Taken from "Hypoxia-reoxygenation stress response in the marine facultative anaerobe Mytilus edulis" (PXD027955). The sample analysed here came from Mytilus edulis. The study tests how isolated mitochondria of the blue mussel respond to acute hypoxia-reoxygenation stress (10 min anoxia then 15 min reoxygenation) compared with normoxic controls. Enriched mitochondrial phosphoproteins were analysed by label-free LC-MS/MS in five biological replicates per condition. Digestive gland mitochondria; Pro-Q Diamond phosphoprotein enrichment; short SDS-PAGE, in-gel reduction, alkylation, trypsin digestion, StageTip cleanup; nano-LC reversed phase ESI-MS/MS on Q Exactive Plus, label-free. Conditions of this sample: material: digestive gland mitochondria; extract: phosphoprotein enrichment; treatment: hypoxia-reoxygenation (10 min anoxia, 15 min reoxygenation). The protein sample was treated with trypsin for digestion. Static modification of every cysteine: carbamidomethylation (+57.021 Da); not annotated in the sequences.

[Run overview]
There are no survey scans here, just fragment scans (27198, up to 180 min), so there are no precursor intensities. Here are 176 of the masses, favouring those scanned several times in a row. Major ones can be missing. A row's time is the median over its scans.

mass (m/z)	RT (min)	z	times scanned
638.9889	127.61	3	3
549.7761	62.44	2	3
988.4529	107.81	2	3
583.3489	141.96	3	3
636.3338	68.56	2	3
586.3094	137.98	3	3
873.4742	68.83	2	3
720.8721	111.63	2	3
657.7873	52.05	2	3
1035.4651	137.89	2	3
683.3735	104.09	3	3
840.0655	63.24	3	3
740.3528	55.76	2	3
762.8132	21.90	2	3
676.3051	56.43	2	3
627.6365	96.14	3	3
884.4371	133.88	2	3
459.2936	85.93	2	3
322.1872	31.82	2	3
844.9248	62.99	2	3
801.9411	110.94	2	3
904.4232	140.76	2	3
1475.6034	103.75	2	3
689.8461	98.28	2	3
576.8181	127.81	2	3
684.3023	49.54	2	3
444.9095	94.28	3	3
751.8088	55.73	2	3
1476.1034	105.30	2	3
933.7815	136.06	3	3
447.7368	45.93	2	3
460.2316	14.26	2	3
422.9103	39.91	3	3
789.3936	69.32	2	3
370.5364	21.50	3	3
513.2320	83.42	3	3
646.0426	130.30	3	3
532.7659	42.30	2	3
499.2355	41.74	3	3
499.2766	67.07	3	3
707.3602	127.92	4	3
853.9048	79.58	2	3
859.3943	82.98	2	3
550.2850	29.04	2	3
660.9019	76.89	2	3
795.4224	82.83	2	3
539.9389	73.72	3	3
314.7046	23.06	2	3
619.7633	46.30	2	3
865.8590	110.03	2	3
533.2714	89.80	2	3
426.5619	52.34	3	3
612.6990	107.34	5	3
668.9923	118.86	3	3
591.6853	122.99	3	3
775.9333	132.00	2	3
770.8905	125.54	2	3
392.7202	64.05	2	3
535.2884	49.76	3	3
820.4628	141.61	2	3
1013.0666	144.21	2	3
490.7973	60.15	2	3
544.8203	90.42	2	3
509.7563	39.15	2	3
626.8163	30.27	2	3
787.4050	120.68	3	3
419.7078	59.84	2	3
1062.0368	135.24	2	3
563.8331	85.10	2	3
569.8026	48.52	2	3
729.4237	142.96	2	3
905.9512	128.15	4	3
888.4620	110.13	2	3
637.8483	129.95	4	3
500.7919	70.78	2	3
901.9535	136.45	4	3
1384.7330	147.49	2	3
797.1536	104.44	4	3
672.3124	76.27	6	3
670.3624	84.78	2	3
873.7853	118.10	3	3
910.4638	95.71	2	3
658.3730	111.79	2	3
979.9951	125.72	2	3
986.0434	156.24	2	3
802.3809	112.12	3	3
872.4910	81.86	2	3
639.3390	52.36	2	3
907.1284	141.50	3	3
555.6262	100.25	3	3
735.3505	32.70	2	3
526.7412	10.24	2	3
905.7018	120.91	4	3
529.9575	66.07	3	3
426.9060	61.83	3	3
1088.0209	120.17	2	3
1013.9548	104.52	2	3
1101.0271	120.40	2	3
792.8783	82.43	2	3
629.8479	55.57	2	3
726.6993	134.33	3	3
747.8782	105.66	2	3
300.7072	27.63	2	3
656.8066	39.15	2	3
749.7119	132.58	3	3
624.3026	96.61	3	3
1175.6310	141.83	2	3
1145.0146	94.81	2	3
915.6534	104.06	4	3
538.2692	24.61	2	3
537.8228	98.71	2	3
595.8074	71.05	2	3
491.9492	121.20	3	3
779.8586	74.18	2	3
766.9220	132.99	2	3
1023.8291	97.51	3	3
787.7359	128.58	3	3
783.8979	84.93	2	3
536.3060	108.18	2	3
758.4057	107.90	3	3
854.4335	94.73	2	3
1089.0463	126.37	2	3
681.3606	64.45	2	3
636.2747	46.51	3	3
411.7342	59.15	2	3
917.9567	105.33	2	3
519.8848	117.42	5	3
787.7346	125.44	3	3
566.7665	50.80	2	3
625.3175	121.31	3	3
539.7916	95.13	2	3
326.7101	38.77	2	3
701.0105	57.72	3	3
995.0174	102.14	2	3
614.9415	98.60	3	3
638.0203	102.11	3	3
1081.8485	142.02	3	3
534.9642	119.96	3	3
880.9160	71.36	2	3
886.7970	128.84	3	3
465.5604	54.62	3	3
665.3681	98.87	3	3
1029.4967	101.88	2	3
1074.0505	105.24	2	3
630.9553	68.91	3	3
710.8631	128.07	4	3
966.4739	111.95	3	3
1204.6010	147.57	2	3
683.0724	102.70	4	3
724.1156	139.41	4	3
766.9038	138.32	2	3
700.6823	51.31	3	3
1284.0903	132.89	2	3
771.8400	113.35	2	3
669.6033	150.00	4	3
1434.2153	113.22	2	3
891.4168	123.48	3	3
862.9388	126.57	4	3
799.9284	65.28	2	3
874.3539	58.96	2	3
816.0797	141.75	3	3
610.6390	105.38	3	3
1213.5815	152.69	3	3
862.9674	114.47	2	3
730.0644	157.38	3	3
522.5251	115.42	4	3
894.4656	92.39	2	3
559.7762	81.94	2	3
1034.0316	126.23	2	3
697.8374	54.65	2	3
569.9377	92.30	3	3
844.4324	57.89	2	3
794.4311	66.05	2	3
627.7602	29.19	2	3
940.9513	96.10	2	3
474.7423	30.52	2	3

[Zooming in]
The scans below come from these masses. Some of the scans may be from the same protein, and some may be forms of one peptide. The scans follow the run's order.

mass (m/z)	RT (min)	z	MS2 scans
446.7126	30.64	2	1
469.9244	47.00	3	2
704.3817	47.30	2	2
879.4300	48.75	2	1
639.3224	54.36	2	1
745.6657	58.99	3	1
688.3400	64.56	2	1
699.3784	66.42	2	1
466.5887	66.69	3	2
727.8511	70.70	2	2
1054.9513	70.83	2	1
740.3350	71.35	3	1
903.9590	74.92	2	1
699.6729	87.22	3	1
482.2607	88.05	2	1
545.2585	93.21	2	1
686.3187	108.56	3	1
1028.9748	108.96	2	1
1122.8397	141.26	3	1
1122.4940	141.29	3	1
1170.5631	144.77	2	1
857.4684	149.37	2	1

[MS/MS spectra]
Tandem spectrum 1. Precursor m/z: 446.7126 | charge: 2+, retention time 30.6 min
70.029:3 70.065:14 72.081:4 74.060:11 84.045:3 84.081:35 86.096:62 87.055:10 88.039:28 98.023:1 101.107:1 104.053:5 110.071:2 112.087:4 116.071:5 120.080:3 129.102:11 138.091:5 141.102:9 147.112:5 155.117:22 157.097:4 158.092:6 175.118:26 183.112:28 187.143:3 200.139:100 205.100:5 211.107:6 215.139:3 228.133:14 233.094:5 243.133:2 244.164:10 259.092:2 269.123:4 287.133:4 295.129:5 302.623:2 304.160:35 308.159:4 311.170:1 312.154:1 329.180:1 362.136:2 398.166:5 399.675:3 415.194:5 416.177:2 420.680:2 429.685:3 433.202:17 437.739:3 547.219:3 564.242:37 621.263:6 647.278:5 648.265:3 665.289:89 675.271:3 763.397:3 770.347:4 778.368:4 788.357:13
Putative peptide: NLTMEER (near certain)
Protein: Uncharacterized protein (MEDL_11222, A0A8S3QT49)
Marked peaks: 74.060 [T immonium]; 84.045 [E-H2O immonium]; 86.096 [L/I immonium]; 87.055 [a1]; 104.053 [M immonium]; 112.087 [R-NH3 immonium]; 158.092 [y1-NH3]; 175.118 [y1]; 187.143 [LT-CO internal]; 200.139 [a2]; 205.100 [TM-CO internal]; 211.107 [b2-NH3]; 215.139 [LT internal]; 228.133 [b2]; 233.094 [TM internal]; 259.092 [EE internal]; 287.133 [y2-NH3]; 304.160 [y2]; 311.170 [b3-H2O]; 312.154 [b3-NH3]; 329.180 [b3]; 362.136 [TME internal]; 415.194 [y3-H2O]; 416.177 [y3-NH3]; 433.202 [y3]; 547.219 [y4-NH3]; 564.242 [y4]; 647.278 [y5-H2O]; 648.265 [y5-NH3]; 665.289 [y5]; 778.368 [y6]

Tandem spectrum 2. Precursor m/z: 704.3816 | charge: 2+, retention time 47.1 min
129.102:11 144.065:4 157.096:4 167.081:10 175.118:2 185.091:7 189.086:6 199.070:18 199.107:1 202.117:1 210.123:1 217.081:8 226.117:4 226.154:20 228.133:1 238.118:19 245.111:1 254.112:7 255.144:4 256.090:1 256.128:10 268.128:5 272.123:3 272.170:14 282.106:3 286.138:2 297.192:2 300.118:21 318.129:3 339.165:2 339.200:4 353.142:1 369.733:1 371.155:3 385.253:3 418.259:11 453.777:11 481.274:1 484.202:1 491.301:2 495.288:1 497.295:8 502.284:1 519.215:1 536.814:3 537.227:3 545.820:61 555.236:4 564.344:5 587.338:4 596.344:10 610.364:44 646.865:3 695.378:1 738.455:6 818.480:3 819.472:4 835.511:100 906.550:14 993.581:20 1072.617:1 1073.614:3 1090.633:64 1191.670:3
Putative peptide: DTTPSAPKPQIPR (near certain)
Protein: PGRMC1_2 (MEDL_12809, A0A8S3QME0)
Marked peaks: 157.096 [PS-CO internal]; 167.081 [PS-H2O internal]; 175.118 [y1]; 185.091 [PS internal]; 189.086 [a2]; 199.070 [b2-H2O]; 199.107 [TP internal]; 217.081 [b2]; 226.117 [PQ internal]; 226.154 [PK internal]; 238.118 [PSA-H2O internal]; 255.144 [y2-NH3]; 256.128 [PSA internal]; 268.128 [TPS-H2O internal]; 272.170 [y2]; 286.138 [TPS internal]; 297.192 [APK internal]; 300.118 [b3-H2O]; 318.129 [b3]; 339.200 [PQI internal]; 369.733 [y6++]; 385.253 [y3]; 418.259 [y7++]; 453.777 [y8++]; 481.274 [PSAPK internal]; 484.202 [b5-H2O]; 497.295 [y9++]; 536.814 [y10-H2O++]; 545.820 [y10++]; 555.236 [b6-H2O]; 564.344 [PKPQI internal]; 587.338 [y11-H2O++]; 596.344 [y11++]; 610.364 [y5]; 646.865 [y12++]; 695.378 [precursor-H2O++]; 738.455 [y6]; 818.480 [y7-NH3]; 835.511 [y7]; 906.550 [y8]; 993.581 [y9]; 1072.617 [y10-H2O]; 1073.614 [y10-NH3]; 1090.633 [y10]; 1191.670 [y11]

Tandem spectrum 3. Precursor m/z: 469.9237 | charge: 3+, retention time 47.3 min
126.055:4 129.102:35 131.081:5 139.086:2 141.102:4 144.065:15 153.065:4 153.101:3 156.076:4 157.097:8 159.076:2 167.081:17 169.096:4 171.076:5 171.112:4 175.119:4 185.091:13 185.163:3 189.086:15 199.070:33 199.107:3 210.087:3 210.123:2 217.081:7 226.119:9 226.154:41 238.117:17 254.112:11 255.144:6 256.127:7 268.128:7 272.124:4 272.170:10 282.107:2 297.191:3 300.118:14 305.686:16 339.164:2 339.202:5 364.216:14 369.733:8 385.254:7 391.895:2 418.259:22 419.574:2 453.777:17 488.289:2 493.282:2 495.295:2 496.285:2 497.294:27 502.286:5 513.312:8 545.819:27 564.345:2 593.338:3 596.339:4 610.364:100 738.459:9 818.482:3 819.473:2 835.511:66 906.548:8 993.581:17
Same neutral mass as scan 2, in a different charge state and at about the same time. Recurring here: that scan's y7, y7++, y8, y8++, y9, y9++, y10++ and y11++.
Putative peptide: DTTPSAPKPQIPR (near certain)
Protein: PGRMC1_2 (MEDL_12809, A0A8S3QME0)
Marked peaks: 131.081 [SA-CO internal]; 141.102 [AP-CO internal]; 157.097 [PS-CO internal]; 159.076 [SA internal]; 167.081 [PS-H2O internal]; 169.096 [AP internal]; 171.112 [TP-CO internal]; 175.119 [y1]; 185.091 [PS internal]; 189.086 [a2]; 199.070 [b2-H2O]; 199.107 [TP internal]; 217.081 [b2]; 226.119 [PQ internal]; 226.154 [PK internal]; 238.117 [PSA-H2O internal]; 255.144 [y2-NH3]; 256.127 [PSA internal]; 272.170 [y2]; 297.191 [APK internal]; 300.118 [b3-H2O]; 305.686 [y5++]; 339.202 [PQI internal]; 364.216 [y10+++]; 369.733 [y6++]; 385.254 [y3]; 418.259 [y7++]; 453.777 [y8++]; 488.289 [y9-H2O++]; 496.285 [y4-NH3]; 497.294 [y9++]; 513.312 [y4]; 545.819 [y10++]; 564.345 [PKPQI internal]; 593.338 [y5-NH3]; 596.339 [y11++]; 610.364 [y5]; 738.459 [y6]; 818.482 [y7-NH3]; 835.511 [y7]; 906.548 [y8]; 993.581 [y9]

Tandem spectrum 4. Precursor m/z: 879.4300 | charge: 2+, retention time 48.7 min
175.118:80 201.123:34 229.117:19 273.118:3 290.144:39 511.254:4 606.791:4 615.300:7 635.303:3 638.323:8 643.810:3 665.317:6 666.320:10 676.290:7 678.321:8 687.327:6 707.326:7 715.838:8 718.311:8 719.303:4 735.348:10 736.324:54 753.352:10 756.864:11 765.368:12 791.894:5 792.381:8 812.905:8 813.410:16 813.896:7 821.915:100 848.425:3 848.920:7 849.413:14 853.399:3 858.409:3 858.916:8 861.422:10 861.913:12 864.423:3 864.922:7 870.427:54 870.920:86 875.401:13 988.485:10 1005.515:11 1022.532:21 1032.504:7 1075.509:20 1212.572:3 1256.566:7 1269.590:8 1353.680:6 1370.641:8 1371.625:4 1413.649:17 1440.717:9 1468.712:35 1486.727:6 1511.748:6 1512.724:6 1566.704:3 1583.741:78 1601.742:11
Putative peptide: DIVGSGHSIRPGYEDR (near certain)
Protein: Uncharacterized protein (MEDL_11222, A0A8S3QT49)
Marked peaks: 175.118 [y1]; 201.123 [a2]; 229.117 [b2]; 273.118 [y2-NH3]; 290.144 [y2]; 511.254 [b6-H2O]; 606.791 [y10-NH3++]; 615.300 [y10++]; 635.303 [y11-NH3++]; 638.323 [a7]; 643.810 [y11++]; 666.320 [b7]; 678.321 [y12-H2O++]; 687.327 [y12++]; 707.326 [y13-NH3++]; 715.838 [y13++]; 718.311 [y6-H2O]; 719.303 [y6-NH3]; 735.348 [b8-H2O]; 736.324 [y6]; 753.352 [b8]; 756.864 [y14-NH3++]; 765.368 [y14++]; 792.381 [b15++]; 812.905 [y15-H2O++]; 813.410 [y15-NH3++]; 821.915 [y15++]; 848.425 [b9-H2O]; 870.427 [precursor-H2O++]; 870.920 [precursor-NH3++]; 875.401 [y7-NH3]; 988.485 [y8-NH3]; 1005.515 [y8]; 1022.532 [b10]; 1075.509 [y9-NH3]; 1212.572 [y10-NH3]; 1269.590 [y11-NH3]; 1413.649 [y13-NH3]; 1440.717 [a14]; 1468.712 [b14]; 1512.724 [y14-NH3]; 1566.704 [b15-NH3]; 1583.741 [b15]

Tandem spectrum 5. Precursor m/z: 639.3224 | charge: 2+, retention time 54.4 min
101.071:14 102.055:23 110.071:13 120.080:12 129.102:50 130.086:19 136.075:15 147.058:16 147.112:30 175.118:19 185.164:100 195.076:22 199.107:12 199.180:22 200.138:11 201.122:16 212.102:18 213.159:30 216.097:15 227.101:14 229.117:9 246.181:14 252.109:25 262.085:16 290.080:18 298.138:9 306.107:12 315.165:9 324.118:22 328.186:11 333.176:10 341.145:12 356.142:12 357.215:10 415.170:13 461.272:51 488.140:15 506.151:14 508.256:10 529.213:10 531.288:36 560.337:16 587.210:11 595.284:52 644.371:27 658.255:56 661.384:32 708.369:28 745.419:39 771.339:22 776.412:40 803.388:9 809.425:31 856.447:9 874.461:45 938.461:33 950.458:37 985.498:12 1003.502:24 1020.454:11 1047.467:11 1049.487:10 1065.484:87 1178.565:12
Putative peptide: VLDCDTISQVK (near certain)
Protein: IPT/TIG domain-containing protein (MEDL_17794, A0A8S3R8J3)
Marked peaks: 101.071 [Q immonium]; 129.102 [y1-H2O]; 130.086 [y1-NH3]; 147.112 [y1]; 185.164 [a2]; 213.159 [b2]; 246.181 [y2]; 315.165 [SQV internal]; 328.186 [b3]; 357.215 [y3-NH3]; 461.272 [y4]; 950.458 [y8]; 1047.467 [y9-H2O]; 1065.484 [y9]; 1178.565 [y10]

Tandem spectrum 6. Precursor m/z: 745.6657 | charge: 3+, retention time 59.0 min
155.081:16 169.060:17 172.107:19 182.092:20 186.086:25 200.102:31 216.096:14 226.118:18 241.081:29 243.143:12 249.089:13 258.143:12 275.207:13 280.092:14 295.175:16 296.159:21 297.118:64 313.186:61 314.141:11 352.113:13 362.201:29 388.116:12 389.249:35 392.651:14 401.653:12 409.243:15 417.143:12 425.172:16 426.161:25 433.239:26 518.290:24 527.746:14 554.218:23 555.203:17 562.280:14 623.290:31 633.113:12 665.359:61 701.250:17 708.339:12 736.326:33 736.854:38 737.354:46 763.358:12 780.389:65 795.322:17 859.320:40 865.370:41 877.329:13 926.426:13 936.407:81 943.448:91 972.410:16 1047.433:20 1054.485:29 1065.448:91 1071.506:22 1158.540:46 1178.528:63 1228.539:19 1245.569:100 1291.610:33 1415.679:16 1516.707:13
Putative peptide: QGQEEM(ox)TGISSQYDFENKK (near certain)
Protein: Uncharacterized protein (MEDL_11222, A0A8S3QT49)
Marked peaks: 169.060 [b2-NH3]; 186.086 [b2]; 216.096 [SQ internal]; 243.143 [NK internal]; 249.089 [M(ox)T internal]; 258.143 [GIS internal]; 275.207 [y2]; 297.118 [b3-NH3]; 314.141 [b3]; 389.249 [y3]; 425.172 [b4-H2O]; 426.161 [b4-NH3]; 518.290 [y4]; 527.746 [y8-NH3++]; 554.218 [b5-H2O]; 555.203 [b5-NH3]; 623.290 [y10++]; 665.359 [y5]; 701.250 [b6-H2O]; 708.339 [y12++]; 763.358 [y6-NH3]; 780.389 [y6]; 859.320 [b8-H2O]; 877.329 [b8]; 926.426 [y7-NH3]; 943.448 [y7]; 972.410 [b9-H2O]; 1054.485 [y8-NH3]; 1071.506 [y8]; 1158.540 [y9]; 1228.539 [y10-NH3]; 1245.569 [y10]; 1415.679 [y12]; 1516.707 [y13]

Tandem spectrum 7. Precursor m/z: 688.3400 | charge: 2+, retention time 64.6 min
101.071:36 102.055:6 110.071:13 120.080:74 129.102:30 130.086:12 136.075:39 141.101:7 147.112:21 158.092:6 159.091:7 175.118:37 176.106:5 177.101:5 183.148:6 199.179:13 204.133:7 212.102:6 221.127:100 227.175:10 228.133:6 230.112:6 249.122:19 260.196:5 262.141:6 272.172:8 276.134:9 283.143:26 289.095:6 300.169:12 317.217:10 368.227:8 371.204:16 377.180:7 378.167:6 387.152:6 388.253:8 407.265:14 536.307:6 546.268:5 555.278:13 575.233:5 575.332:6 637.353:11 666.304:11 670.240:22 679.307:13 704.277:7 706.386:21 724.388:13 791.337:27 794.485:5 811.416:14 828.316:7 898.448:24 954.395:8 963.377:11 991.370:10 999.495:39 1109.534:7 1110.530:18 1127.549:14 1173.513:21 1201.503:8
Putative peptide: TFQTSSSTEFIK (near certain)
Protein: IPT/TIG domain-containing protein (MEDL_17794, A0A8S3R8J3)
Marked peaks: 101.071 [Q immonium]; 102.055 [E immonium]; 120.080 [F immonium]; 129.102 [y1-H2O]; 130.086 [y1-NH3]; 147.112 [y1]; 212.102 [QT-H2O internal]; 221.127 [a2]; 230.112 [QT internal]; 249.122 [b2]; 260.196 [y2]; 276.134 [FQ internal]; 377.180 [b3]; 378.167 [TEF internal]; 407.265 [y3]; 536.307 [y4]; 555.278 [y10-H2O++]; 637.353 [y5]; 724.388 [y6]; 811.416 [y7]; 898.448 [y8]; 999.495 [y9]; 1109.534 [y10-H2O]; 1110.530 [y10-NH3]; 1127.549 [y10]

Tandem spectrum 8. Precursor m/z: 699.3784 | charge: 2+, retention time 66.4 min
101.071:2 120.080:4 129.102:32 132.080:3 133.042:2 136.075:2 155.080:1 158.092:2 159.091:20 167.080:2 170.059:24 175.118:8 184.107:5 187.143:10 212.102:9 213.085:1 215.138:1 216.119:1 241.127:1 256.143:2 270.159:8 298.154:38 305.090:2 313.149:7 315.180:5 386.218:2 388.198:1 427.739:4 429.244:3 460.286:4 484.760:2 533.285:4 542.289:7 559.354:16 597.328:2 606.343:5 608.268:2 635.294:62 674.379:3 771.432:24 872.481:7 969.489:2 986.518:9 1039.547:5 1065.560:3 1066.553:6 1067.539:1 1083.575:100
Putative peptide: WKPNTPDVTALR (near certain)
Protein: Uncharacterized protein (MEDL_11222, A0A8S3QT49)
Marked peaks: 158.092 [y1-NH3]; 159.091 [W immonium]; 175.118 [y1]; 184.107 [PN-CO internal]; 212.102 [PN internal]; 213.085 [PD internal]; 298.154 [b2-NH3]; 313.149 [PNT internal]; 315.180 [b2]; 386.218 [y7++]; 427.739 [y8-H2O++]; 460.286 [y4]; 484.760 [y9-H2O++]; 533.285 [y10-H2O++]; 542.289 [y10++]; 559.354 [y5]; 597.328 [y11-H2O++]; 606.343 [y11++]; 674.379 [y6]; 771.432 [y7]; 872.481 [y8]; 969.489 [y9-NH3]; 986.518 [y9]; 1065.560 [y10-H2O]; 1066.553 [y10-NH3]; 1083.575 [y10]

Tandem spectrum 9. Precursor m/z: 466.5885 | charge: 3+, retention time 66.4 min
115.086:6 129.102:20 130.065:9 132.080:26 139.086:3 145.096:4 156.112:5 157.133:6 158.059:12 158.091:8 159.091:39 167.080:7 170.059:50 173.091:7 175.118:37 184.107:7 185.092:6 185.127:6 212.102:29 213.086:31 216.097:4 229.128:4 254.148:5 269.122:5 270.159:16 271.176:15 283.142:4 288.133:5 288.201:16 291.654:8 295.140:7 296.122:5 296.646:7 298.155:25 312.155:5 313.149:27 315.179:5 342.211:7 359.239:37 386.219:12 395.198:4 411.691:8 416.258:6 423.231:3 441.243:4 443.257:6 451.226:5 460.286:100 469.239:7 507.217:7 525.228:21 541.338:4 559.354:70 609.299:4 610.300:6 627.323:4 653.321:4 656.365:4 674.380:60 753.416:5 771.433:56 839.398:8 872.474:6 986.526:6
Same neutral mass as scan 8, in a different charge state and at about the same time. The peaks in common include scan 8's y1, y4, y5, y6, y7, y7++, y8 and y9.
Putative peptide: WKPNTPDVTALR (near certain)
Protein: Uncharacterized protein (MEDL_11222, A0A8S3QT49)
Marked peaks: 145.096 [TA-CO internal]; 157.133 [AL-CO internal]; 158.091 [b2++]; 159.091 [W immonium]; 173.091 [TA internal]; 175.118 [y1]; 184.107 [PN-CO internal]; 185.092 [PD-CO internal]; 185.127 [AL internal]; 212.102 [PN internal]; 213.086 [PD internal]; 216.097 [NT internal]; 271.176 [y2-NH3]; 288.201 [y2]; 295.140 [PNT-H2O internal]; 298.155 [b2-NH3]; 312.155 [PDV internal]; 313.149 [PNT internal]; 315.179 [b2]; 342.211 [y3-NH3]; 359.239 [y3]; 386.219 [y7++]; 411.691 [b7-NH3++]; 441.243 [KPNT internal]; 443.257 [y4-NH3]; 460.286 [y4]; 525.228 [PNTPD internal]; 541.338 [y5-H2O]; 559.354 [y5]; 610.300 [b5-NH3]; 627.323 [b5]; 656.365 [y6-H2O]; 674.380 [y6]; 753.416 [y7-H2O]; 771.433 [y7]; 839.398 [b7]; 872.474 [y8]; 986.526 [y9]

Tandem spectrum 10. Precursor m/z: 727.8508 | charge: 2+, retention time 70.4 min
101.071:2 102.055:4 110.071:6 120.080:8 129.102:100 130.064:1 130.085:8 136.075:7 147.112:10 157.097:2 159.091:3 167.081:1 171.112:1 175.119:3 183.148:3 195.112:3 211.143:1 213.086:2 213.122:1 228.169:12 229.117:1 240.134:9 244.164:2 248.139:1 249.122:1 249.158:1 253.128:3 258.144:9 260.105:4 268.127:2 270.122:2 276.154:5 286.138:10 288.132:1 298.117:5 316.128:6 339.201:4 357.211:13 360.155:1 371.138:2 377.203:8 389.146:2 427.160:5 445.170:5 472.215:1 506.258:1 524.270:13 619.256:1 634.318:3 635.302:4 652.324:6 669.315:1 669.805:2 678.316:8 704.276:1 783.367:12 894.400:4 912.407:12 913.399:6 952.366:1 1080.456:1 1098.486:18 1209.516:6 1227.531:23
Putative peptide: VKEWEMQFTEK (near certain)
Protein: PGRMC1_2 (MEDL_12809, A0A8S3QME0)
Marked peaks: 101.071 [Q immonium]; 102.055 [E immonium]; 120.080 [F immonium]; 129.102 [y1-H2O]; 130.085 [y1-NH3]; 147.112 [y1]; 159.091 [W immonium]; 211.143 [b2-NH3]; 228.169 [b2]; 249.122 [FT internal]; 258.144 [y2-H2O]; 260.105 [MQ internal]; 276.154 [y2]; 288.132 [EW-CO internal]; 298.117 [EW-H2O internal]; 316.128 [EW internal]; 339.201 [b3-H2O]; 357.211 [b3]; 371.138 [EMQ-H2O internal]; 377.203 [y3]; 389.146 [EMQ internal]; 427.160 [EWE-H2O internal]; 445.170 [EWE internal]; 506.258 [y4-H2O]; 524.270 [y4]; 634.318 [y5-H2O]; 635.302 [y5-NH3]; 652.324 [y5]; 669.315 [y10-H2O++]; 669.805 [y10-NH3++]; 678.316 [y10++]; 783.367 [y6]; 894.400 [y7-H2O]; 912.407 [y7]; 1098.486 [y8]; 1209.516 [y9-H2O]; 1227.531 [y9]

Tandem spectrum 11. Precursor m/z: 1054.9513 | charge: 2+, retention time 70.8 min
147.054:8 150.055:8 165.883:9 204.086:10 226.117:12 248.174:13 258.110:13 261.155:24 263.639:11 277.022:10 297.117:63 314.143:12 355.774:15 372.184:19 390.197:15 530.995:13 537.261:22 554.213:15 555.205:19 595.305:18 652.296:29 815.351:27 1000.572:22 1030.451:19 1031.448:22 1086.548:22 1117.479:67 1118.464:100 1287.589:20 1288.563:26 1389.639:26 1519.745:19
Putative peptide: QGQEEM(ox)TGISSQYDFENK at M+2 (near certain)
Protein: Uncharacterized protein (MEDL_11222, A0A8S3QT49)
Marked peaks: 258.110 [QE internal]; 261.155 [y2]; 297.117 [b3-NH3]; 314.143 [b3]; 372.184 [y3-H2O]; 390.197 [y3]; 537.261 [y4]; 554.213 [b5-H2O]; 555.205 [b5-NH3]; 652.296 [y5]; 815.351 [y6]; 1030.451 [y8]; 1031.448 [y8 isotope]; 1117.479 [y9]; 1287.589 [y11]

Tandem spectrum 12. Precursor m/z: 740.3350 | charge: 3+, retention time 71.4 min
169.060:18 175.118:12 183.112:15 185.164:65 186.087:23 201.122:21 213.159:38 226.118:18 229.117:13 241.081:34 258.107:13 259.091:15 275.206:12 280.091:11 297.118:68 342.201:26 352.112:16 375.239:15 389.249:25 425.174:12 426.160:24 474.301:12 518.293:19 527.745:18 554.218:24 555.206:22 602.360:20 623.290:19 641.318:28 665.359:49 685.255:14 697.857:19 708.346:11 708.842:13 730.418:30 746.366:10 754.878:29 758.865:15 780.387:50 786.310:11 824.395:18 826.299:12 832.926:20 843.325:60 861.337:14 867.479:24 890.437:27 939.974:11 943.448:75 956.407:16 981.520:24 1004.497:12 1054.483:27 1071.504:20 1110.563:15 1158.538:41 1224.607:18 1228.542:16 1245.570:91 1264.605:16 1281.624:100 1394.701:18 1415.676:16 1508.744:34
Against scan 6, this peptide measures about 15.99 Da lighter. Shared peaks include that scan's y6, y7, y8, y9, y10, y10++, y12 and y12++. Moved by the same mass: scan 6's b8 to 861.337.
Putative peptide: QGQEEMTGISSQYDFENKK (near certain)
Protein: Uncharacterized protein (MEDL_11222, A0A8S3QT49)
Marked peaks: 169.060 [b2-NH3]; 183.112 [IS-H2O internal]; 186.087 [b2]; 201.122 [IS internal]; 241.081 [EE-H2O internal]; 258.107 [QE internal]; 259.091 [EE internal]; 275.206 [y2]; 297.118 [b3-NH3]; 389.249 [y3]; 425.174 [b4-H2O]; 426.160 [b4-NH3]; 518.293 [y4]; 527.745 [y8-NH3++]; 554.218 [b5-H2O]; 555.206 [b5-NH3]; 623.290 [y10++]; 665.359 [y5]; 685.255 [b6-H2O]; 708.346 [y12++]; 708.842 [y12++ isotope]; 758.865 [y13++]; 780.387 [y6]; 786.310 [b7-H2O]; 843.325 [b8-H2O]; 861.337 [b8]; 943.448 [y7]; 956.407 [b9-H2O]; 1054.483 [y8-NH3]; 1071.504 [y8]; 1158.538 [y9]; 1228.542 [y10-NH3]; 1245.570 [y10]; 1415.676 [y12]

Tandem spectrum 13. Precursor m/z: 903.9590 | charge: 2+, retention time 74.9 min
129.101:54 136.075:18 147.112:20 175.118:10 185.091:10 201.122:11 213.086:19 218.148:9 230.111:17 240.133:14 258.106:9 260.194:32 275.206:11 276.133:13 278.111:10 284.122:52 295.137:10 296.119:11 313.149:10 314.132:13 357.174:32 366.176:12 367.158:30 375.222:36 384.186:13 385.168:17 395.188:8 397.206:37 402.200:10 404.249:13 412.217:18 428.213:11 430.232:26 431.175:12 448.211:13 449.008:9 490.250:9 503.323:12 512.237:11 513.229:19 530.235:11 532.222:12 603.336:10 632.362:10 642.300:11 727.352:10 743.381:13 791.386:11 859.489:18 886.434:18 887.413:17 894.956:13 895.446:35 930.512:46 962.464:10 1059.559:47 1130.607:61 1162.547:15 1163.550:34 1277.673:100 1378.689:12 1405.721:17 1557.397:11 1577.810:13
Putative peptide: QTTAQFAEAVQEVEKK (very likely)
Protein: CHCHD3 (MEDL_54323, A0A8S3UF83)
Marked peaks: 129.101 [y1-H2O]; 147.112 [y1]; 213.086 [b2-NH3]; 230.111 [b2]; 258.106 [QE internal]; 275.206 [y2]; 276.133 [QF internal]; 313.149 [b3-H2O]; 314.132 [b3-NH3]; 357.174 [VQE internal]; 384.186 [b4-H2O]; 385.168 [b4-NH3]; 402.200 [b4]; 404.249 [y3]; 428.213 [EAVQ internal]; 503.323 [y4]; 512.237 [b5-H2O]; 513.229 [b5-NH3]; 632.362 [y5]; 743.381 [y6-NH3]; 859.489 [y7]; 894.956 [precursor-H2O++]; 895.446 [precursor-NH3++]; 930.512 [y8]; 1059.559 [y9]; 1130.607 [y10]; 1277.673 [y11]; 1405.721 [y12]; 1577.810 [y14]

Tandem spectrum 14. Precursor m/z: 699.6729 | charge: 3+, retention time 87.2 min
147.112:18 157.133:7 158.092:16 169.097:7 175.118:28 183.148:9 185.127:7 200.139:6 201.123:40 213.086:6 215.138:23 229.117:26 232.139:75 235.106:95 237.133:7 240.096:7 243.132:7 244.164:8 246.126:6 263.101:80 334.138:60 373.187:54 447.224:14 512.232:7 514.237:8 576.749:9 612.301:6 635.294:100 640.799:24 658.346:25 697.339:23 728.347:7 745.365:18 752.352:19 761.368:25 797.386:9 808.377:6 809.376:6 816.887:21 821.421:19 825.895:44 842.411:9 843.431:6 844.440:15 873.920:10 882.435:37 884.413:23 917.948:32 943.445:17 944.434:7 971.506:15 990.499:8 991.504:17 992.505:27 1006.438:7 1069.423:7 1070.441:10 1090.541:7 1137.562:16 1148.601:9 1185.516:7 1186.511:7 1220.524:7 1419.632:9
Putative peptide: DFALEQLKEYDGRGQDGR (near certain)
Protein: PGRMC1_2 (MEDL_12809, A0A8S3QME0)
Marked peaks: 157.133 [AL-CO internal]; 158.092 [y1-NH3]; 175.118 [y1]; 185.127 [AL internal]; 215.138 [LE-CO internal]; 232.139 [y2]; 235.106 [a2]; 243.132 [LE internal]; 263.101 [b2]; 334.138 [b3]; 373.187 [y7++]; 447.224 [b4]; 512.232 [y9++]; 514.237 [y5-H2O]; 576.749 [y10++]; 612.301 [y16+++]; 640.799 [y11++]; 697.339 [y12++]; 728.347 [y7-NH3]; 745.365 [y7]; 761.368 [y13++]; 816.887 [y14-H2O++]; 825.895 [y14++]; 873.920 [y15-NH3++]; 882.435 [y15++]; 917.948 [y16++]; 1006.438 [y9-NH3]

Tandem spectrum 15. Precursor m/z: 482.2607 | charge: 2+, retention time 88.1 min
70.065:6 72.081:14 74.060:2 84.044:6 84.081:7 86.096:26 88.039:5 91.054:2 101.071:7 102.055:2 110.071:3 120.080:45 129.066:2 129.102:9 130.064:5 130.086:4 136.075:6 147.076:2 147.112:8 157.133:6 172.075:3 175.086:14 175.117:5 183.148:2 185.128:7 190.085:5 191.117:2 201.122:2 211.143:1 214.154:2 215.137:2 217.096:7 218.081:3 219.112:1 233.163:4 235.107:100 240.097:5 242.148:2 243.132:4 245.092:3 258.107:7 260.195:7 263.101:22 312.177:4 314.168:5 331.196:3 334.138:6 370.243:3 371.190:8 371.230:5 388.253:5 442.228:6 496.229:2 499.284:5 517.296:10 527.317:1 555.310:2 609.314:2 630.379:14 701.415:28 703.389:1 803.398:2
Putative peptide: DFALEQLK (near certain)
Protein: PGRMC1_2 (MEDL_12809, A0A8S3QME0)
Marked peaks: 84.044 [E-H2O immonium]; 84.081 [K-NH3 immonium]; 86.096 [L/I immonium]; 88.039 [a1]; 101.071 [Q immonium]; 102.055 [E immonium]; 120.080 [F immonium]; 129.102 [y1-H2O]; 130.086 [y1-NH3]; 147.112 [y1]; 157.133 [AL-CO internal]; 185.128 [AL internal]; 191.117 [FA-CO internal]; 214.154 [QL-CO internal]; 215.137 [LE-CO internal]; 219.112 [FA internal]; 235.107 [a2]; 240.097 [EQ-H2O internal]; 242.148 [QL internal]; 243.132 [LE internal]; 245.092 [b2-H2O]; 258.107 [EQ internal]; 260.195 [y2]; 263.101 [b2]; 314.168 [ALE internal]; 334.138 [b3]; 370.243 [y3-H2O]; 371.190 [LEQ internal]; 371.230 [y3-NH3]; 388.253 [y3]; 442.228 [ALEQ internal]; 499.284 [y4-H2O]; 517.296 [y4]; 630.379 [y5]; 701.415 [y6]

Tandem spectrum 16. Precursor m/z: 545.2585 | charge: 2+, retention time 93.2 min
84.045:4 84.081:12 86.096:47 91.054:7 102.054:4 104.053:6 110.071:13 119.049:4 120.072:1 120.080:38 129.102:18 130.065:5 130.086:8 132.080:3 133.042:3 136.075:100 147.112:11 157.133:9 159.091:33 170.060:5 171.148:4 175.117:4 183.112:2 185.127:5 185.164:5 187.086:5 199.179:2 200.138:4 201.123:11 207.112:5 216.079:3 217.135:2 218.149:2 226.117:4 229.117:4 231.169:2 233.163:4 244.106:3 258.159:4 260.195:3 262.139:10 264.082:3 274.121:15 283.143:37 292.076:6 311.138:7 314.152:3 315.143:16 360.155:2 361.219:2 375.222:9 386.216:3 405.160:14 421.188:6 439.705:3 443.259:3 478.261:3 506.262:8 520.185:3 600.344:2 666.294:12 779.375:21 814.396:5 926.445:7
Putative peptide: YFLCMLDK (near certain)
Protein: IPT/TIG domain-containing protein (MEDL_17794, A0A8S3R8J3)
Marked peaks: 84.081 [K-NH3 immonium]; 86.096 [L/I immonium]; 104.053 [M immonium]; 120.080 [F immonium]; 129.102 [y1-H2O]; 130.086 [y1-NH3]; 133.042 [C(cam) immonium]; 136.075 [Y immonium]; 147.112 [y1]; 201.123 [LD-CO internal]; 229.117 [LD internal]; 262.139 [y2]; 264.082 [CM-CO internal]; 274.121 [LC internal]; 283.143 [a2]; 292.076 [CM internal]; 311.138 [b2]; 360.155 [MLD internal]; 375.222 [y3]; 405.160 [LCM internal]; 421.188 [FLC internal]; 506.262 [y4]; 520.185 [CMLD internal]; 666.294 [y5]; 779.375 [y6]; 926.445 [y7]

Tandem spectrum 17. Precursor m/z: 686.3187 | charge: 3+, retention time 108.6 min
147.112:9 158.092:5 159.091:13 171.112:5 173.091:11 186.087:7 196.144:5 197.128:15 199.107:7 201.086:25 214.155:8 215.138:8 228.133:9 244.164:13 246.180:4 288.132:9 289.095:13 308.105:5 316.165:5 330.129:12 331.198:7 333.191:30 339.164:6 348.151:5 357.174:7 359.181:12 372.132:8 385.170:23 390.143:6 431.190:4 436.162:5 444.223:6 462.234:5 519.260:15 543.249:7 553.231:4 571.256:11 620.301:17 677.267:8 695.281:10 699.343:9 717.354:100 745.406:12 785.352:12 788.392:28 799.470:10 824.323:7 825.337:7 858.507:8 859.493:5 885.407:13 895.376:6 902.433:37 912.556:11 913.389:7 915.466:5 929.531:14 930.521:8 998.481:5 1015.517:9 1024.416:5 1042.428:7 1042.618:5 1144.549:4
Putative peptide: ASFCQTFAEINAPTGEWK (near certain)
Protein: Uncharacterized protein (MEDL_11222, A0A8S3QT49)
Marked peaks: 147.112 [y1]; 158.092 [NA-CO internal]; 159.091 [W immonium]; 171.112 [PT-CO internal]; 186.087 [NA internal]; 199.107 [PT internal]; 228.133 [IN internal]; 288.132 [b3-H2O]; 289.095 [CQ internal]; 308.105 [FC internal]; 316.165 [y2-NH3]; 333.191 [y2]; 339.164 [EIN-H2O internal]; 357.174 [EIN internal]; 359.181 [y6++]; 372.132 [CQT-H2O internal]; 385.170 [PTGE internal]; 390.143 [CQT internal]; 436.162 [FCQ internal]; 444.223 [y3-H2O]; 462.234 [y3]; 519.260 [y4]; 620.301 [y5]; 677.267 [b6-H2O]; 695.281 [b6]; 699.343 [y6-H2O]; 717.354 [y6]; 788.392 [y7]; 885.407 [y8-NH3]; 895.376 [b8-H2O]; 902.433 [y8]; 913.389 [b8]; 1015.517 [y9]; 1024.416 [b9-H2O]; 1042.428 [b9]
Likely co-fragmented peptide: AEEIALGDIVDVK [z=2] - 201.086 [b2]; 246.180 [y2]; 330.129 [b3]; 745.406 [y7]; 929.531 [y9]; 1042.618 [y10]

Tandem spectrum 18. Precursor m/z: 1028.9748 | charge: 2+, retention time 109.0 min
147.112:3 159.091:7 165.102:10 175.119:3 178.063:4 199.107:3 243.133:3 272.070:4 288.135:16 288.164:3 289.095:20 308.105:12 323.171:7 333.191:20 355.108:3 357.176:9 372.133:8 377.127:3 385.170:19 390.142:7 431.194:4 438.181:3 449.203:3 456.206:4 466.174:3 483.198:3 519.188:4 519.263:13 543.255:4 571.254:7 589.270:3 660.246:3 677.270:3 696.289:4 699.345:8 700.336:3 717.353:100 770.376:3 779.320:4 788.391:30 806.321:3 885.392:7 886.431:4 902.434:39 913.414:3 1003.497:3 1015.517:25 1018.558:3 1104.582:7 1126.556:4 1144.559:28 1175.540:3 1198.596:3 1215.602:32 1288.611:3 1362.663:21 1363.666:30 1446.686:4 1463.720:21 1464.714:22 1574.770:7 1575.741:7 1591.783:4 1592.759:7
Same neutral mass as scan 17, at another charge and at about the same time. The peaks in common include that scan's y1, y2, y6, y7, y8 and y9.
Putative peptide: ASFCQTFAEINAPTGEWK (near certain)
Protein: Uncharacterized protein (MEDL_11222, A0A8S3QT49)
Marked peaks: 147.112 [y1]; 159.091 [W immonium]; 199.107 [PT internal]; 243.133 [EI internal]; 288.135 [b3-H2O]; 289.095 [CQ internal]; 308.105 [FC internal]; 333.191 [y2]; 357.176 [EIN internal]; 372.133 [CQT-H2O internal]; 385.170 [PTGE internal]; 390.142 [CQT internal]; 438.181 [a4]; 449.203 [TFAE internal]; 466.174 [b4]; 677.270 [b6-H2O]; 699.345 [y6-H2O]; 717.353 [y6]; 770.376 [y7-H2O]; 788.391 [y7]; 902.434 [y8]; 1015.517 [y9]; 1126.556 [y10-H2O]; 1144.559 [y10]; 1215.602 [y11]; 1362.663 [y12]; 1363.666 [y12 isotope]; 1446.686 [y13-NH3]; 1463.720 [y13]; 1464.714 [y13 isotope]; 1591.783 [y14]

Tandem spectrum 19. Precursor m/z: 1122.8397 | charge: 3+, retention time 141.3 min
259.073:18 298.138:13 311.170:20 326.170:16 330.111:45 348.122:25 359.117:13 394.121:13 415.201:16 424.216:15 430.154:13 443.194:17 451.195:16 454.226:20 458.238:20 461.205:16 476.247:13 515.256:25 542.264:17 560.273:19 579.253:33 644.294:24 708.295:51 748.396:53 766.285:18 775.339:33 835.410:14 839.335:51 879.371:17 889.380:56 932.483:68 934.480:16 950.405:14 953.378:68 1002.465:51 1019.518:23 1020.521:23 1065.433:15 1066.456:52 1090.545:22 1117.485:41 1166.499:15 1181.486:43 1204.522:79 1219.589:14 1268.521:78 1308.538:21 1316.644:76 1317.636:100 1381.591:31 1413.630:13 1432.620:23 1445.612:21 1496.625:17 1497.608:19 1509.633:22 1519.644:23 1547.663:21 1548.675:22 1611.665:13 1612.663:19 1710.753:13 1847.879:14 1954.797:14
Putative peptide: GLGTFSLNEDALKDEYDDLSDLNMEQM(ox)ER at M+2 (toss-up); GLGTFSLN(deam)EDALKDEYDDLSDLNMEQM(ox)ER at M+1 (long shot)
Protein: PGRMC1_2 (MEDL_12809, A0A8S3QME0)
Marked peaks for the first candidate: 311.170 [b4-H2O]; 359.117 [NED internal]; 394.121 [YDD internal]; 430.154 [NEDA internal]; 451.195 [y3]; 458.238 [b5-H2O]; 476.247 [b5]; 515.256 [y4-CH4SO]; 579.253 [y4]; 644.294 [y5-CH4SO]; 708.295 [y5]; 775.339 [y6-CH4SO]; 839.335 [y6]; 889.380 [y7-CH4SO]; 953.378 [y7]; 1002.465 [y8-CH4SO]; 1065.433 [y17-NH3++]; 1066.456 [y8]; 1117.485 [y9-CH4SO]; 1181.486 [y9]; 1204.522 [y10-CH4SO]; 1268.521 [y10]; 1381.591 [y11]; 1496.625 [y12]; 1509.633 [y25-H2O++]; 1547.663 [y13-CH4SO]; 1548.675 [y13-CH4SO isotope]; 1611.665 [y13]; 1612.663 [y13 isotope]; 1954.797 [y16-CH4SO]

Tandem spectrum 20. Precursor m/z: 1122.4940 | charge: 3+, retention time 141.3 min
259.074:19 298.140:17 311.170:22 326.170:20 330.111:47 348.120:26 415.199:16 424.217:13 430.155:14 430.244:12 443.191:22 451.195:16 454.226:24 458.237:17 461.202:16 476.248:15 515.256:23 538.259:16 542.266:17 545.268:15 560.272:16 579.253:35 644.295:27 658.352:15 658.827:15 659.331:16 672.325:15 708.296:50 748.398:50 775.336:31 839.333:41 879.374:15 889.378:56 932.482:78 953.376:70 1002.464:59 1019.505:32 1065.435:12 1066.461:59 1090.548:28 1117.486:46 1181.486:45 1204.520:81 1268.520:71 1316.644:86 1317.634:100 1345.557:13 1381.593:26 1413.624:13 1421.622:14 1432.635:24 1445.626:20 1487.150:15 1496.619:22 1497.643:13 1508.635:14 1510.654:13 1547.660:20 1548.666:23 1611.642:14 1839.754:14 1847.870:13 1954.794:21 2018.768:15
Putative peptide: GLGTFSLN(deam)EDALKDEYDDLSDLNMEQM(ox)ER (likely)
Protein: PGRMC1_2 (MEDL_12809, A0A8S3QME0), if the peptide is right
Marked peaks: 311.170 [b4-H2O]; 451.195 [y3]; 458.237 [b5-H2O]; 476.248 [b5]; 515.256 [y4-CH4SO]; 545.268 [b6-H2O]; 579.253 [y4]; 644.295 [y5-CH4SO]; 658.352 [b7-H2O]; 708.296 [y5]; 775.336 [y6-CH4SO]; 839.333 [y6]; 889.378 [y7-CH4SO]; 953.376 [y7]; 1002.464 [y8-CH4SO]; 1065.435 [y17-NH3++]; 1066.461 [y8]; 1117.486 [y9-CH4SO]; 1181.486 [y9]; 1204.520 [y10-CH4SO]; 1268.520 [y10]; 1345.557 [y22++]; 1381.593 [y11]; 1432.635 [y12-CH4SO]; 1496.619 [y12]; 1547.660 [y13-CH4SO]; 1548.666 [y13-CH4SO isotope]; 1611.642 [y13]; 1839.754 [y15-CH4SO]; 1954.794 [y16-CH4SO]; 2018.768 [y16]

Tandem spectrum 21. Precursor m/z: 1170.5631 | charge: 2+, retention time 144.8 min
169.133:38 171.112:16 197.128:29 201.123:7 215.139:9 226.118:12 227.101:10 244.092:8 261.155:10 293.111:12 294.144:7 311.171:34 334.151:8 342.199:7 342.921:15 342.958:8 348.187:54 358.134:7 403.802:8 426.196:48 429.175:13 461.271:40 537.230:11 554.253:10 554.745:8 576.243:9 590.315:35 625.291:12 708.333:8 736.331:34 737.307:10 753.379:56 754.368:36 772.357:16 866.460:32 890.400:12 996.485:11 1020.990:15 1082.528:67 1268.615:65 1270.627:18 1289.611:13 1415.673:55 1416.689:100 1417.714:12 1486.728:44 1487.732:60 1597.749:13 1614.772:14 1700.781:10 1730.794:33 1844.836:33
Putative peptide: GIEPVN(deam)DQAFWSEIYELSNK (toss-up); GIEPVNDQAFWSEIYELSNK at M+1 (long shot)
Protein: IPT/TIG domain-containing protein (MEDL_17794, A0A8S3R8J3)
Marked peaks for the first candidate: 169.133 [PV-CO internal]; 171.112 [b2]; 197.128 [PV internal]; 201.123 [LS internal]; 227.101 [EP internal]; 244.092 [DQ internal]; 261.155 [y2]; 293.111 [YE internal]; 334.151 [FW internal]; 348.187 [y3]; 461.271 [y4]; 590.315 [y5]; 708.333 [y11++]; 753.379 [y6]; 866.460 [y7]; 1020.990 [y17++]; 1082.528 [y9]; 1268.615 [y10]; 1415.673 [y11]; 1486.728 [y12]; 1487.732 [y12 isotope]; 1597.749 [y13-NH3]; 1614.772 [y13]; 1844.836 [y15]

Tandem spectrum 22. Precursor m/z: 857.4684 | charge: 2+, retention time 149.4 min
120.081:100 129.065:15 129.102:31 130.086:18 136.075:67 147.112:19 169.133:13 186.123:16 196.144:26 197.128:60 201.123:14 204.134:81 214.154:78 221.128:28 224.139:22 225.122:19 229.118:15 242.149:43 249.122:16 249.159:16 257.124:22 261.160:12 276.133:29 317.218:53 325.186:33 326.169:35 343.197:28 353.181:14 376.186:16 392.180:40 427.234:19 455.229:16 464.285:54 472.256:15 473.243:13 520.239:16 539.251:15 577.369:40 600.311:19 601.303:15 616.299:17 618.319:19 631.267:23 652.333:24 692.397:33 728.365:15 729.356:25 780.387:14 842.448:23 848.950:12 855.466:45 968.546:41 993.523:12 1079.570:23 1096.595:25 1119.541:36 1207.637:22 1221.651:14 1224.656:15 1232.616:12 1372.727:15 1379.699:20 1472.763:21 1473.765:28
Putative peptide: QLTFQQLYDLFIGK (very likely)
Protein: IPT/TIG domain-containing protein (MEDL_17794, A0A8S3R8J3)
Marked peaks: 120.081 [F immonium]; 129.102 [y1-H2O]; 130.086 [y1-NH3]; 136.075 [Y immonium]; 147.112 [y1]; 186.123 [y2-H2O]; 201.123 [DL-CO internal]; 204.134 [y2]; 214.154 [a2]; 221.128 [TF-CO internal]; 224.139 [b2-H2O]; 225.122 [b2-NH3]; 229.118 [DL internal]; 242.149 [b2]; 249.122 [TF internal]; 257.124 [QQ internal]; 261.160 [LF internal]; 276.133 [FQ internal]; 317.218 [y3]; 325.186 [b3-H2O]; 326.169 [b3-NH3]; 343.197 [b3]; 376.186 [DLF internal]; 392.180 [LYD internal]; 464.285 [y4]; 472.256 [b4-H2O]; 473.243 [b4-NH3]; 520.239 [QLYD internal]; 539.251 [YDLF internal]; 577.369 [y5]; 600.311 [b5-H2O]; 601.303 [b5-NH3]; 618.319 [b5]; 692.397 [y6]; 728.365 [b6-H2O]; 729.356 [b6-NH3]; 842.448 [b7-NH3]; 848.950 [precursor-NH3++]; 855.466 [y7]; 968.546 [y8]; 1079.570 [y9-NH3]; 1096.595 [y9]; 1119.541 [b9-H2O]; 1207.637 [y10-NH3]; 1224.656 [y10]; 1232.616 [b10-H2O]; 1379.699 [b11-H2O]; 1472.763 [y12]; 1473.765 [y12 isotope]

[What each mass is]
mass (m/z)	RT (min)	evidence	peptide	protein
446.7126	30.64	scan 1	NLTMEER	Uncharacterized protein (A0A8S3QT49)
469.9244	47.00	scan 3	DTTPSAPKPQIPR	PGRMC1_2 (A0A8S3QME0)
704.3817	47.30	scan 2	DTTPSAPKPQIPR	PGRMC1_2 (A0A8S3QME0)
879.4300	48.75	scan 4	DIVGSGHSIRPGYEDR	Uncharacterized protein (A0A8S3QT49)
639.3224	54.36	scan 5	VLDCDTISQVK	IPT/TIG domain-containing protein (A0A8S3R8J3)
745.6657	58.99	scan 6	QGQEEM(ox)TGISSQYDFENKK	Uncharacterized protein (A0A8S3QT49)
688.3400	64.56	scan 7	TFQTSSSTEFIK	IPT/TIG domain-containing protein (A0A8S3R8J3)
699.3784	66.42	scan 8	WKPNTPDVTALR	Uncharacterized protein (A0A8S3QT49)
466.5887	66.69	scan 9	WKPNTPDVTALR	Uncharacterized protein (A0A8S3QT49)
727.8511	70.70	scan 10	VKEWEMQFTEK	PGRMC1_2 (A0A8S3QME0)
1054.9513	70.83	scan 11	QGQEEM(ox)TGISSQYDFENK at M+2	Uncharacterized protein (A0A8S3QT49)
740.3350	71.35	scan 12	QGQEEMTGISSQYDFENKK	Uncharacterized protein (A0A8S3QT49)
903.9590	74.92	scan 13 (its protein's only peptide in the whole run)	QTTAQFAEAVQEVEKK	CHCHD3 (A0A8S3UF83) (rests on one peptide)
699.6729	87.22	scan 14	DFALEQLKEYDGRGQDGR	PGRMC1_2 (A0A8S3QME0)
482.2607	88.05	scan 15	DFALEQLK	PGRMC1_2 (A0A8S3QME0)
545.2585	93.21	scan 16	YFLCMLDK	IPT/TIG domain-containing protein (A0A8S3R8J3)
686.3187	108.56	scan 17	ASFCQTFAEINAPTGEWK	Uncharacterized protein (A0A8S3QT49)
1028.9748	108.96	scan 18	ASFCQTFAEINAPTGEWK	Uncharacterized protein (A0A8S3QT49)
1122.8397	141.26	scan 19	GLGTFSLNEDALKDEYDDLSDLNMEQM(ox)ER at M+2 (uncertain)	PGRMC1_2 (A0A8S3QME0)
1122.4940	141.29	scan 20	GLGTFSLN(deam)EDALKDEYDDLSDLNMEQM(ox)ER (uncertain)	PGRMC1_2 (A0A8S3QME0), if the peptide is right
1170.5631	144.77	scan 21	GIEPVN(deam)DQAFWSEIYELSNK (uncertain)	IPT/TIG domain-containing protein (A0A8S3R8J3)
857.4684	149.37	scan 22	QLTFQQLYDLFIGK	IPT/TIG domain-containing protein (A0A8S3R8J3)

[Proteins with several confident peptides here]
- Scans 1, 4, 6, 8, 9, 11, 12, 17 and 18: 6 peptides of Uncharacterized protein (MEDL_11222, A0A8S3QT49). These scans cover residues 438-453, 463-474, 483-489, 495-512 and 560-578 of its 1413 residues.
- Scans 2, 3, 10, 14, 15 and 19: 5 peptides of PGRMC1_2 (MEDL_12809, A0A8S3QME0). These scans cover residues 48-60, 65-82 and 118-157 of its 193 residues. Scan 20 may belong here too.
- Scans 5, 7, 16, 21 and 22: 5 peptides of IPT/TIG domain-containing protein (MEDL_17794, A0A8S3R8J3). These scans cover residues 549-560, 1059-1069, 1240-1247, 1324-1343 and 1353-1366 of its 1404 residues.